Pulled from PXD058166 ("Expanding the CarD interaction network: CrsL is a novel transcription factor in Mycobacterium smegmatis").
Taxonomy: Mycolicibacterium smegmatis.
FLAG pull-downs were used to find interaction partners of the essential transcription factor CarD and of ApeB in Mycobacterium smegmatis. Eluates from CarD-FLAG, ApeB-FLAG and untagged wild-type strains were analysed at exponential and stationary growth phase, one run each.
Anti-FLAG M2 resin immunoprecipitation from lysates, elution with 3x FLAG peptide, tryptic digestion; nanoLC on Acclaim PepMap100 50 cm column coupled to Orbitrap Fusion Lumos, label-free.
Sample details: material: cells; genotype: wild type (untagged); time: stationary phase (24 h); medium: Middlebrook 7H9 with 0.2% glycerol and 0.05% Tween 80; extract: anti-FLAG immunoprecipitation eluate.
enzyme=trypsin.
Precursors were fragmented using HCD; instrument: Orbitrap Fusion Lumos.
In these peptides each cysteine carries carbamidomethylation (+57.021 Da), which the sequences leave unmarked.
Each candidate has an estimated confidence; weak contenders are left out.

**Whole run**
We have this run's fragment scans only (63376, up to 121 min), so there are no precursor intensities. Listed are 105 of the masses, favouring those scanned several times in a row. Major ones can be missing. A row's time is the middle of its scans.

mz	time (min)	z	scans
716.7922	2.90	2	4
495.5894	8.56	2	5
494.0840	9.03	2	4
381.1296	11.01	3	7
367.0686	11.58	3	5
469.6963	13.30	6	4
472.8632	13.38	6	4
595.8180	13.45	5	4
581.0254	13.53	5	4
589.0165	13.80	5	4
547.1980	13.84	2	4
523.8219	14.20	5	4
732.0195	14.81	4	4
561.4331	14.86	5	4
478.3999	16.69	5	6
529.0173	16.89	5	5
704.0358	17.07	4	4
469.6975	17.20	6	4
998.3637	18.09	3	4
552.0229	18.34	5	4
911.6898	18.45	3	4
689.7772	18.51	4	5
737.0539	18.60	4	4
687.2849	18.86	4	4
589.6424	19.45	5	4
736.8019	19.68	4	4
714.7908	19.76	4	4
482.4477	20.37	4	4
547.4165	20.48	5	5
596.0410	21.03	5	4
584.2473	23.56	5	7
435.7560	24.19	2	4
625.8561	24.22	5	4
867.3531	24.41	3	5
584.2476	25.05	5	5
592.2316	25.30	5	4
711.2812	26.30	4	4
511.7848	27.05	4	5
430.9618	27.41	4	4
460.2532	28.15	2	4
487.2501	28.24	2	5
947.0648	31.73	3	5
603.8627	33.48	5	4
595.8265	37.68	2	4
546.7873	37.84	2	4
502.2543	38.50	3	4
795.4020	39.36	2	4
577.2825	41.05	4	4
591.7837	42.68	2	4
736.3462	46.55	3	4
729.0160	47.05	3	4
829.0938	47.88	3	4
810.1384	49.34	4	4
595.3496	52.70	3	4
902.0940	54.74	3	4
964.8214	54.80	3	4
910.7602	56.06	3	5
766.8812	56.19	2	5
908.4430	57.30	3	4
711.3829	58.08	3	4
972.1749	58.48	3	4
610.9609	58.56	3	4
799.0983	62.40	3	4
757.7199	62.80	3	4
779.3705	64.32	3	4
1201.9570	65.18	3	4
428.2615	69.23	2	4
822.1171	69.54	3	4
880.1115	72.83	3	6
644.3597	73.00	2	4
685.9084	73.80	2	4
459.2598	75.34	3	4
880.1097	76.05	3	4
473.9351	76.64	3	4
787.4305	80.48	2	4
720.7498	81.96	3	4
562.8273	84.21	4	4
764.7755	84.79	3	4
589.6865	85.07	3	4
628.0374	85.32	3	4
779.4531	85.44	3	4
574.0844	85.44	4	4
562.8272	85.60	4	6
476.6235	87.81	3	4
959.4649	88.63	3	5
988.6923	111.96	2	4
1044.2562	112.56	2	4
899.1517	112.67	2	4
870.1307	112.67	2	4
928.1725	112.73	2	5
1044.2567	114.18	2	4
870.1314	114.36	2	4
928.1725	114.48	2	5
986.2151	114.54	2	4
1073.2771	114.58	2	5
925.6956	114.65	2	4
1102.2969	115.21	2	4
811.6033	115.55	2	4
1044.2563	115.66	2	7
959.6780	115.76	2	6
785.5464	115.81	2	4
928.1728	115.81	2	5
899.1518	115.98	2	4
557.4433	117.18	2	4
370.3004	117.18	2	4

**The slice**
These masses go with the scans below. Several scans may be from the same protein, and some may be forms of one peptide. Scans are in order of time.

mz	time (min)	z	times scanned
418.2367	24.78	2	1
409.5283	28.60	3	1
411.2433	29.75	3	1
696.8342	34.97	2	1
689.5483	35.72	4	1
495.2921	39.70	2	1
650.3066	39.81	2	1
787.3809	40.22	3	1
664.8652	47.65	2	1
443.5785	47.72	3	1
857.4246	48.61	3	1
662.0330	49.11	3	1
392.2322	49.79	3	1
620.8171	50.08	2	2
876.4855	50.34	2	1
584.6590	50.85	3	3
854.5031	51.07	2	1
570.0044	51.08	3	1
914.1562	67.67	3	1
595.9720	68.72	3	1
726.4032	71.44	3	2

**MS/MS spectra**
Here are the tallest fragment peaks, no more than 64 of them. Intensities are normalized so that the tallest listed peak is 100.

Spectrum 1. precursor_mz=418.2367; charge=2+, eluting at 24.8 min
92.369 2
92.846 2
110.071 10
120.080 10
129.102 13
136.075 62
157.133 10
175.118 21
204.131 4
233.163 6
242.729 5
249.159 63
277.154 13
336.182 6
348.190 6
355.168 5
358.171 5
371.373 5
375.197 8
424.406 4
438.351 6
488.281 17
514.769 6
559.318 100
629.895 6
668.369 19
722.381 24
Leading candidate: LYALAER (0.98)
From: Deazaflavin-dependent nitroreductase family protein (MSMEG_5215, A0R2S3)
Assignments: 136.075 is immonium Y, 175.118 is y1+, 249.159 is a2+, 277.154 is b2+, 348.190 is b3+, 358.171 is y3-NH3+, 375.197 is y3+, 488.281 is y4+, 559.318 is y5+, 722.381 is y6+

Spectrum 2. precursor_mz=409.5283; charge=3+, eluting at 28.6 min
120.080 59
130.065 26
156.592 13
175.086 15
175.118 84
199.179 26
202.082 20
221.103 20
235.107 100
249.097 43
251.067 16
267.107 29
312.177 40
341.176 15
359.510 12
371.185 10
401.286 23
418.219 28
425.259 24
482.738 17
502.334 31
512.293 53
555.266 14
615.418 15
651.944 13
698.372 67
Leading candidate: DFEHWSIHR (0.99)
From: ATP synthase subunit beta (atpD, A0R200)
Assignments: 120.080 is immonium F, 156.592 is y2++, 175.118 is y1+, 235.107 is a2+, 249.097 is internal-EH-H2O, 267.107 is internal-EH, 312.177 is y2+, 341.176 is y5-NH3++, 371.185 is y8+++, 418.219 is y6++, 425.259 is y3+, 482.738 is y7++, 512.293 is y4+, 698.372 is y5+

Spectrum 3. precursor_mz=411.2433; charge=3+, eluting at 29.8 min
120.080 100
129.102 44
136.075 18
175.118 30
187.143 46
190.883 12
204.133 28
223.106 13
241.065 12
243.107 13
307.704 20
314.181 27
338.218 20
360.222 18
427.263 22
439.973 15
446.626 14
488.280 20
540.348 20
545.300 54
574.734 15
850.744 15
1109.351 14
Leading candidate: GGKIALFGGAGVGK (0.90)
From: ATP synthase subunit beta (atpD, A0R200)
Assignments: 120.080 is immonium F, 129.102 is y1-H2O+, 204.133 is y2+, 243.107 is internal-GGAG, 338.218 is b4-H2O+, 360.222 is y4+, 427.263 is b5+, 488.280 is y6+, 540.348 is b6+, 545.300 is y7+

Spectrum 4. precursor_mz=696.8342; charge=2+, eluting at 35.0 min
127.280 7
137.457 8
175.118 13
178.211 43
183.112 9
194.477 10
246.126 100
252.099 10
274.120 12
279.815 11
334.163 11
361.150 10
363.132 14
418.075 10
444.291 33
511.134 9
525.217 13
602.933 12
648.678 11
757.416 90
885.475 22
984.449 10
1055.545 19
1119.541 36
Leading candidate: CISM[+15.9949]QPTDGLVR (0.99)
From: ATP synthase subunit beta (atpD, A0R200)
Assignments: 175.118 is y1+, 246.126 is a2+, 274.120 is b2+, 361.150 is b3+, 363.132 is internal-SM[+15.9949]Q, 444.291 is y4+, 757.416 is y7+, 885.475 is y8+, 1055.545 is y10-CH4SO+, 1119.541 is y10+

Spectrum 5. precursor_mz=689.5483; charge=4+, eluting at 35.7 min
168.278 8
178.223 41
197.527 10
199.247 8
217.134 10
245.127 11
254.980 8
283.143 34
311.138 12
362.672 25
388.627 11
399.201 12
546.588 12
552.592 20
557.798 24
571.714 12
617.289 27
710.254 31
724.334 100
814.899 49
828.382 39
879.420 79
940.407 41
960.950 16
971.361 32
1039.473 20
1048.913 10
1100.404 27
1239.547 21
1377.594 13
Leading candidate: AHPDCEFGGEPFTAAEVTDPDEHAR (0.90)
From: Deazaflavin-dependent nitroreductase family protein (MSMEG_5215, A0R2S3)
Assignments: 217.134 is internal-PF-CO, 245.127 is internal-PF, 362.672 is y6++, 552.592 is y15+++, 617.289 is internal-PFTAAE, 710.254 is b6+, 724.334 is y6+, 828.382 is y15++, 940.407 is y8+, 971.361 is b9+, 1039.473 is y9+, 1100.404 is b10+, 1239.547 is y11+

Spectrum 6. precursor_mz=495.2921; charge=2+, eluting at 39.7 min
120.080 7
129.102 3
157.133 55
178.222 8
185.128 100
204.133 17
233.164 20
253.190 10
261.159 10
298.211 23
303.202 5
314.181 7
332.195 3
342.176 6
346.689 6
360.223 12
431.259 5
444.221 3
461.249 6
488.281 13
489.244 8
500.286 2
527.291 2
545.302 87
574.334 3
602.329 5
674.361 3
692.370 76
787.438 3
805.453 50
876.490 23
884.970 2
Against scan 3, the neutral mass is about 242.14 Da lighter. Recurring here: scan 3's y2+, y4+, y6+ and y7+. Moved by the same mass: scan 3's b5+ to 185.128 (b2+ here), b6+ to 298.211 (b3+ here).
Leading candidate: IALFGGAGVGK (0.99)
From: ATP synthase subunit beta (atpD, A0R200)
Assignments: 120.080 is immonium F, 129.102 is y1-H2O+, 157.133 is a2+, 185.128 is b2+, 204.133 is y2+, 233.164 is internal-LF-CO, 261.159 is internal-LF, 298.211 is b3+, 303.202 is y3+, 332.195 is internal-ALF, 346.689 is y8++, 360.223 is y4+, 431.259 is y5+, 488.281 is y6+, 545.302 is y7+, 692.370 is y8+, 805.453 is y9+, 876.490 is y10+

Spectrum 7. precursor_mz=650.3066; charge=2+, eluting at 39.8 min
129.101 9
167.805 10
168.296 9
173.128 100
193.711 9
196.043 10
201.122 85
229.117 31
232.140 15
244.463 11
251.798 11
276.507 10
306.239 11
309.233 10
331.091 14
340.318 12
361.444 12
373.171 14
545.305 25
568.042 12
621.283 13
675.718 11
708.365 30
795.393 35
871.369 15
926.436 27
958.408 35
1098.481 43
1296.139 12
Leading candidate: DLLSSYDTETR (0.90)
From: Acyl-CoA dehydrogenase domain protein (MSMEG_6512, A0R6D7)
Assignments: 201.122 is a2+, 229.117 is b2+, 621.283 is y5+, 871.369 is y7+, 958.408 is y8+
Probable second peptide in the scan: SLGDMSYAEIGR, charge 2, m/z 649.81; its peaks: 232.140 is y2+, 373.171 is b4+, 545.305 is y5+, 708.365 is y6+, 926.436 is y8+, 1098.481 is y10+

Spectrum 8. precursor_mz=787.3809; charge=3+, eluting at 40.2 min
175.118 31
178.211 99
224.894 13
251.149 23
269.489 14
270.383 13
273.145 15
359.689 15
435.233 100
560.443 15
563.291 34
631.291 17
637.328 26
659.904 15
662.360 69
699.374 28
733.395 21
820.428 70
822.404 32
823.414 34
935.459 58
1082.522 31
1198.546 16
Leading candidate: LHEGTVGQLNNDFDSAVQPYR (0.99)
From: Conserved membrane protein (MSMEI_0228, I7G2Q1)
Assignments: 175.118 is y1+, 251.149 is b2+, 435.233 is y3+, 563.291 is y4+, 631.291 is b12-NH3++, 637.328 is b6+, 662.360 is y5+, 733.395 is y6+, 820.428 is y7+, 822.404 is b8+, 935.459 is y8+, 1082.522 is y9+

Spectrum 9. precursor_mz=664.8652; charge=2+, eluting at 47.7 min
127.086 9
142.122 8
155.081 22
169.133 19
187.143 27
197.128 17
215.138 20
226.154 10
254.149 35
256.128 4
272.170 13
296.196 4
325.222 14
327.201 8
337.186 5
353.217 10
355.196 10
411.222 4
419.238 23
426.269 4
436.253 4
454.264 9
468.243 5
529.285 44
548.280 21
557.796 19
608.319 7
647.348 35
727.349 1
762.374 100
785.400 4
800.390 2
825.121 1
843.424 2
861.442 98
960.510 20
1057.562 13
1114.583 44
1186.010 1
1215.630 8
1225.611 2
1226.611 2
Leading candidate: ITGPVVDVEFPR (0.99)
From: ATP synthase subunit beta (atpD, A0R200)
Assignments: 127.086 is internal-GP-CO, 155.081 is internal-GP, 187.143 is a2+, 197.128 is b2-H2O+, 215.138 is b2+, 254.149 is b3-H2O+, 256.128 is internal-TGP, 272.170 is y2+, 296.196 is internal-PVV, 353.217 is internal-GPVV, 355.196 is internal-TGPV, 411.222 is internal-PVVD, 419.238 is y3+, 529.285 is y9++, 548.280 is y4+, 557.796 is y10++, 608.319 is y11++, 647.348 is y5+, 762.374 is y6+, 843.424 is y7-H2O+, 861.442 is y7+, 960.510 is y8+, 1114.583 is y10+, 1215.630 is y11+

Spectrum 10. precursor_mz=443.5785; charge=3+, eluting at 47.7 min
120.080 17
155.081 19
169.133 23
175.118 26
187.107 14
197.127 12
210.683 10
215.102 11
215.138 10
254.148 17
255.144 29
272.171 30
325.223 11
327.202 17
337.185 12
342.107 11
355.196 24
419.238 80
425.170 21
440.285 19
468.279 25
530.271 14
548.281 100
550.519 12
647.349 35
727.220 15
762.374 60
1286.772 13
The same neutral mass as scan 9, at another charge and at about the same time. The peaks in common include that scan's b2+, y2+, y3+, y4+, y5+ and y6+.
Leading candidate: ITGPVVDVEFPR (0.99)
From: ATP synthase subunit beta (atpD, A0R200)
Assignments: 120.080 is immonium F, 155.081 is internal-GP, 175.118 is y1+, 187.107 is internal-VD-CO, 197.127 is b2-H2O+, 215.102 is internal-VD, 215.138 is b2+, 254.148 is b3-H2O+, 255.144 is y2-NH3+, 272.171 is y2+, 355.196 is internal-TGPV, 419.238 is y3+, 440.285 is a5+, 468.279 is b5+, 530.271 is y4-H2O+, 548.281 is y4+, 647.349 is y5+, 762.374 is y6+

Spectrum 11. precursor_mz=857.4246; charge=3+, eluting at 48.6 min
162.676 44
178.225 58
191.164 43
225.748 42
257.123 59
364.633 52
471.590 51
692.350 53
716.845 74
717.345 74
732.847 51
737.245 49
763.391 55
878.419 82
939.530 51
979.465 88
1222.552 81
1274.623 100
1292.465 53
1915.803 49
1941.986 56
Leading candidate: GAQIELSAAPAEPLGDATDASETISR (0.90)
From: Acyl-CoA dehydrogenase domain protein (MSMEG_6512, A0R6D7)
Assignments: 257.123 is b3+, 692.350 is y6+, 716.845 is y14++, 717.345 is y14++ isotope, 763.391 is y7+, 878.419 is y8+, 979.465 is y9+, 1222.552 is y12+

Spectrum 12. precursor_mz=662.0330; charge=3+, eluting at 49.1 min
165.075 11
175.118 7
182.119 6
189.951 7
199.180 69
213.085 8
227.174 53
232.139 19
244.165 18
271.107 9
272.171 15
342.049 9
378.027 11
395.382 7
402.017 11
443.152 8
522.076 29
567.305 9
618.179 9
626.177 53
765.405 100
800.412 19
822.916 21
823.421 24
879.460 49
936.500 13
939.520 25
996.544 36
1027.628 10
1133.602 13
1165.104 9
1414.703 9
Leading candidate: ILIDPVAEHGPPLTALDGR (0.90)
From: 4-phosphopantetheinyl transferase (MSMEI_2585, I7FJX6)
Assignments: 175.118 is y1+, 199.180 is a2+, 213.085 is internal-DP, 227.174 is b2+, 232.139 is y2+, 567.305 is y11++, 765.405 is y15++, 822.916 is y16++, 823.421 is y16++ isotope, 879.460 is y17++, 939.520 is y9+, 996.544 is y10+, 1133.602 is y11+

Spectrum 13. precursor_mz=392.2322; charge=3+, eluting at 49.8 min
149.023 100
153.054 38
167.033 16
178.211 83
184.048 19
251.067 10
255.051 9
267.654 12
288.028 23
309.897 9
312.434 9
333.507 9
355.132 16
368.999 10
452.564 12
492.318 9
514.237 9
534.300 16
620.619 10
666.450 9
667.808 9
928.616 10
Leading candidate: VVDLLTPYVR (0.60)
From: ATP synthase subunit beta (atpD, A0R200), if the peptide is right
Assignments: 267.654 is y4++, 534.300 is y4+

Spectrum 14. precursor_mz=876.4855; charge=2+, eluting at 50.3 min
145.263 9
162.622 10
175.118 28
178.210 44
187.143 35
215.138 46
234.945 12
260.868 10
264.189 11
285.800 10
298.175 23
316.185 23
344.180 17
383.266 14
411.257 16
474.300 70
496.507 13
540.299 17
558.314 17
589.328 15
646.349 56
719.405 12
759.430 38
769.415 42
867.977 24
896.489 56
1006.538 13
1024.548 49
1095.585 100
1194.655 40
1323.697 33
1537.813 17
Leading candidate: TLTLEVAQHLGDSLVR (0.99)
From: ATP synthase subunit beta (atpD, A0R200)
Assignments: 175.118 is y1+, 187.143 is a2+, 215.138 is b2+, 298.175 is b3-H2O+, 316.185 is b3+, 344.180 is internal-TLE, 411.257 is b4-H2O+, 474.300 is y4+, 540.299 is b5-H2O+, 558.314 is b5+, 589.328 is y5+, 646.349 is y6+, 759.430 is y7+, 769.415 is y14++, 867.977 is parent-NH3++, 896.489 is y8+, 1006.538 is y9-H2O+, 1024.548 is y9+, 1095.585 is y10+, 1194.655 is y11+, 1323.697 is y12+, 1537.813 is y14+

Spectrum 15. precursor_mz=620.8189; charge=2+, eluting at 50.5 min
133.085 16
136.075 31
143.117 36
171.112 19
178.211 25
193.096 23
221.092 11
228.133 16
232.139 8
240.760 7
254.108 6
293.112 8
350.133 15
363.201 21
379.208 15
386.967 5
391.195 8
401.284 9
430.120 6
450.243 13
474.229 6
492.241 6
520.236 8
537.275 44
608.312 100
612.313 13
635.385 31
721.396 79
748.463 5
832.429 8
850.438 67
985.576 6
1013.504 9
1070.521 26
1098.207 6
Leading candidate: GLGYEIASAFGR (0.99)
From: Deazaflavin-dependent nitroreductase family protein (MSMEG_5215, A0R2S3)
Assignments: 136.075 is immonium Y, 143.117 is a2+, 171.112 is b2+, 193.096 is internal-GY-CO, 221.092 is internal-GY, 228.133 is b3+, 232.139 is y2+, 293.112 is internal-YE, 350.133 is internal-GYE, 363.201 is a4+, 379.208 is y3+, 391.195 is b4+, 450.243 is y4+, 492.241 is a5+, 520.236 is b5+, 537.275 is y5+, 608.312 is y6+, 721.396 is y7+, 832.429 is y8-H2O+, 850.438 is y8+, 1013.504 is y9+, 1070.521 is y10+

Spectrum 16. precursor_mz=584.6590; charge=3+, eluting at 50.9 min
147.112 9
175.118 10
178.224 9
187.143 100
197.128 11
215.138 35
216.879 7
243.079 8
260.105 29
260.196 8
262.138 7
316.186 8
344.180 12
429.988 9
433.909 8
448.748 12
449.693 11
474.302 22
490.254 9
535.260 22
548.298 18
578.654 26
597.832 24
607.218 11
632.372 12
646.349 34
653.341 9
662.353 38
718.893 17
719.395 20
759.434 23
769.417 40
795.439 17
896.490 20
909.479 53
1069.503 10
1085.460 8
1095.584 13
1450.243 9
Same neutral mass as scan 14, at another charge. Shared peaks include that scan's b3+, y1+, y4+, y6+, y7+, y8+, y10+ and y14++.
Leading candidate: TLTLEVAQHLGDSLVR (0.99)
From: ATP synthase subunit beta (atpD, A0R200)
Assignments: 175.118 is y1+, 187.143 is a2+, 197.128 is b2-H2O+, 215.138 is b2+, 316.186 is b3+, 344.180 is internal-TLE, 448.748 is y8++, 474.302 is y4+, 548.298 is y10++, 578.654 is parent-H2O+++, 597.832 is y11++, 646.349 is y6+, 653.341 is y12-H2O++, 662.353 is y12++, 718.893 is y13++, 719.395 is y13++ isotope, 759.434 is y7+, 769.417 is y14++, 896.490 is y8+, 1095.584 is y10+

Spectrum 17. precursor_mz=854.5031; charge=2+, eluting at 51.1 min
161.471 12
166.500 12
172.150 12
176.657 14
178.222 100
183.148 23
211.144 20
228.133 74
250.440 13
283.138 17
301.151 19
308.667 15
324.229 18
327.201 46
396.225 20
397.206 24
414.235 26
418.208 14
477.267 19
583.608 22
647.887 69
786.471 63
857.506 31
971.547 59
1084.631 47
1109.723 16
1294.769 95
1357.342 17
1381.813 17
Leading candidate: INVSPIINAPLVTTGAK (0.99)
From: Deazaflavin-dependent nitroreductase family protein (MSMEG_5215, A0R2S3)
Assignments: 183.148 is internal-PI-CO, 211.144 is internal-PI, 228.133 is b2+, 283.138 is internal-NAP, 301.151 is internal-NVS, 324.229 is internal-PII, 327.201 is b3+, 396.225 is b4-H2O+, 397.206 is b4-NH3+, 414.235 is b4+, 477.267 is y5+, 647.887 is y13++, 786.471 is y8+, 857.506 is y9+, 971.547 is y10+, 1084.631 is y11+, 1294.769 is y13+, 1381.813 is y14+

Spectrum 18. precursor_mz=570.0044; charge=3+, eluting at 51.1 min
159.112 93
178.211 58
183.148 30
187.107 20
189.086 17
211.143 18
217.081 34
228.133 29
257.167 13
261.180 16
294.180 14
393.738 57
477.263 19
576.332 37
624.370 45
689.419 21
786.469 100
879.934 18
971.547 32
Same neutral mass as scan 17, in a different charge state and at about the same time. The peaks in common include scan 17's b2+, y5+, y8+ and y10+.
Leading candidate: INVSPIINAPLVTTGAK (0.90)
From: Deazaflavin-dependent nitroreductase family protein (MSMEG_5215, A0R2S3)
Assignments: 159.112 is internal-VS-CO, 183.148 is internal-PI-CO, 187.107 is internal-VS, 211.143 is internal-PI, 228.133 is b2+, 393.738 is y8++, 477.263 is y5+, 576.332 is y6+, 624.370 is b6+, 689.419 is y7+, 786.469 is y8+, 971.547 is y10+

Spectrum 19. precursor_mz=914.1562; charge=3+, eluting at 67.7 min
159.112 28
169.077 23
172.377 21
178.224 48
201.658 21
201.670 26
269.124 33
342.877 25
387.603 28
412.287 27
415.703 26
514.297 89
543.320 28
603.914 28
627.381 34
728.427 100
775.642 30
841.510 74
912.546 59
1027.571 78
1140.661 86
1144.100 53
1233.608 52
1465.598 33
Leading candidate: SVGIDAEPHDVLPNGVLDAITLPIER (0.90)
From: 4-phosphopantetheinyl transferase (MSMEI_2585, I7FJX6)
Assignments: 159.112 is a2+, 269.124 is internal-PNG, 514.297 is y4+, 627.381 is y5+, 728.427 is y6+, 841.510 is y7+, 912.546 is y8+, 1027.571 is y9+, 1140.661 is y10+, 1233.608 is b12+

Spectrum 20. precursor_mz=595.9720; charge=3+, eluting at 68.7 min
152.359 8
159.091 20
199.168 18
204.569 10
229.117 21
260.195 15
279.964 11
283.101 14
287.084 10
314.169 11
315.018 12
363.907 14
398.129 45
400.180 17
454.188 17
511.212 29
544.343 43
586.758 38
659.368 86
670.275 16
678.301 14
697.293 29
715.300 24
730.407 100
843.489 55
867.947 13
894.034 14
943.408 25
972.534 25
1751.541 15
Leading candidate: EGNDLWVELADANVLK (0.90)
From: ATP synthase subunit beta (atpD, A0R200)
Assignments: 159.091 is immonium W, 229.117 is internal-DL, 260.195 is y2+, 283.101 is b3-H2O+, 314.169 is internal-ELA, 398.129 is b4-H2O+, 400.180 is internal-GNDL, 511.212 is b5-H2O+, 544.343 is y5+, 659.368 is y6+, 697.293 is b6-H2O+, 715.300 is b6+, 730.407 is y7+, 843.489 is y8+, 943.408 is b8+, 972.534 is y9+

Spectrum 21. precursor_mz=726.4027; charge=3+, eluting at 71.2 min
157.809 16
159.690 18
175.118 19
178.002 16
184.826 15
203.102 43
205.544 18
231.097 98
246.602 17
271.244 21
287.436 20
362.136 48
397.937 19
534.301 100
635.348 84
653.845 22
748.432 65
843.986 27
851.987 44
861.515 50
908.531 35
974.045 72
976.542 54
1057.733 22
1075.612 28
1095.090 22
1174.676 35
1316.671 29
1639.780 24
Leading candidate: TEMLETGLKVVDLLTPYVR (0.99)
From: ATP synthase subunit beta (atpD, A0R200)
Assignments: 175.118 is y1+, 203.102 is a2+, 231.097 is b2+, 362.136 is b3+, 534.301 is y4+, 635.348 is y5+, 748.432 is y6+, 851.987 is y15++, 861.515 is y7+, 908.531 is y16++, 974.045 is y17++, 976.542 is y8+, 1075.612 is y9+, 1174.676 is y10+, 1316.671 is b12+

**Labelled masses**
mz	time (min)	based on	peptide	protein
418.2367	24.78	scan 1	LYALAER	Deazaflavin-dependent nitroreductase family protein (A0R2S3)
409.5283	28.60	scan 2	DFEHWSIHR	atpD
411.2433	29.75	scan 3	GGKIALFGGAGVGK	atpD
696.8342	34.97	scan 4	CISM[+15.9949]QPTDGLVR	atpD
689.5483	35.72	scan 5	AHPDCEFGGEPFTAAEVTDPDEHAR	Deazaflavin-dependent nitroreductase family protein (A0R2S3)
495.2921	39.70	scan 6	IALFGGAGVGK	atpD
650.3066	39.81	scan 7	DLLSSYDTETR	Acyl-CoA dehydrogenase domain protein (A0R6D7)
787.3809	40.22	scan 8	LHEGTVGQLNNDFDSAVQPYR	Conserved membrane protein (I7G2Q1)
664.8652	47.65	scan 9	ITGPVVDVEFPR	atpD
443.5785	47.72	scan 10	ITGPVVDVEFPR	atpD
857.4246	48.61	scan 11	GAQIELSAAPAEPLGDATDASETISR	Acyl-CoA dehydrogenase domain protein (A0R6D7)
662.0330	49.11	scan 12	ILIDPVAEHGPPLTALDGR	4-phosphopantetheinyl transferase (I7FJX6)
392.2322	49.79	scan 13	VVDLLTPYVR (uncertain)	atpD, if the peptide is right
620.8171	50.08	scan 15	GLGYEIASAFGR	Deazaflavin-dependent nitroreductase family protein (A0R2S3)
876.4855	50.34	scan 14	TLTLEVAQHLGDSLVR	atpD
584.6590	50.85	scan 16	TLTLEVAQHLGDSLVR	atpD
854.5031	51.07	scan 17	INVSPIINAPLVTTGAK	Deazaflavin-dependent nitroreductase family protein (A0R2S3)
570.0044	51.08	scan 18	INVSPIINAPLVTTGAK	Deazaflavin-dependent nitroreductase family protein (A0R2S3)
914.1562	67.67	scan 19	SVGIDAEPHDVLPNGVLDAITLPIER	4-phosphopantetheinyl transferase (I7FJX6)
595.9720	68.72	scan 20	EGNDLWVELADANVLK	atpD
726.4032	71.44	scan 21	TEMLETGLKVVDLLTPYVR	atpD

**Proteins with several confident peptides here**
- Scans 1, 5, 15, 17 and 18: 4 peptides of Deazaflavin-dependent nitroreductase family protein (MSMEG_5215, A0R2S3). These scans cover residues 13-24, 51-67 and 106-137 of its 164 residues.
- Scans 2, 3, 4, 6, 9, 10, 14, 16, 20 and 21: 8 peptides of ATP synthase subunit beta (atpD, A0R200). These scans cover residues 15-26, 48-75, 114-122, 134-166 and 196-211 of its 475 residues. Scan 13 may belong here too.
- Scans 7 and 11: 2 peptides of Acyl-CoA dehydrogenase domain protein (MSMEG_6512, A0R6D7). These scans cover residues 18-28 and 196-221 of its 369 residues.
- Scans 12 and 19: 2 peptides of 4-phosphopantetheinyl transferase (MSMEI_2585, I7FJX6). These scans cover residues 105-130 and 189-207 of its 221 residues.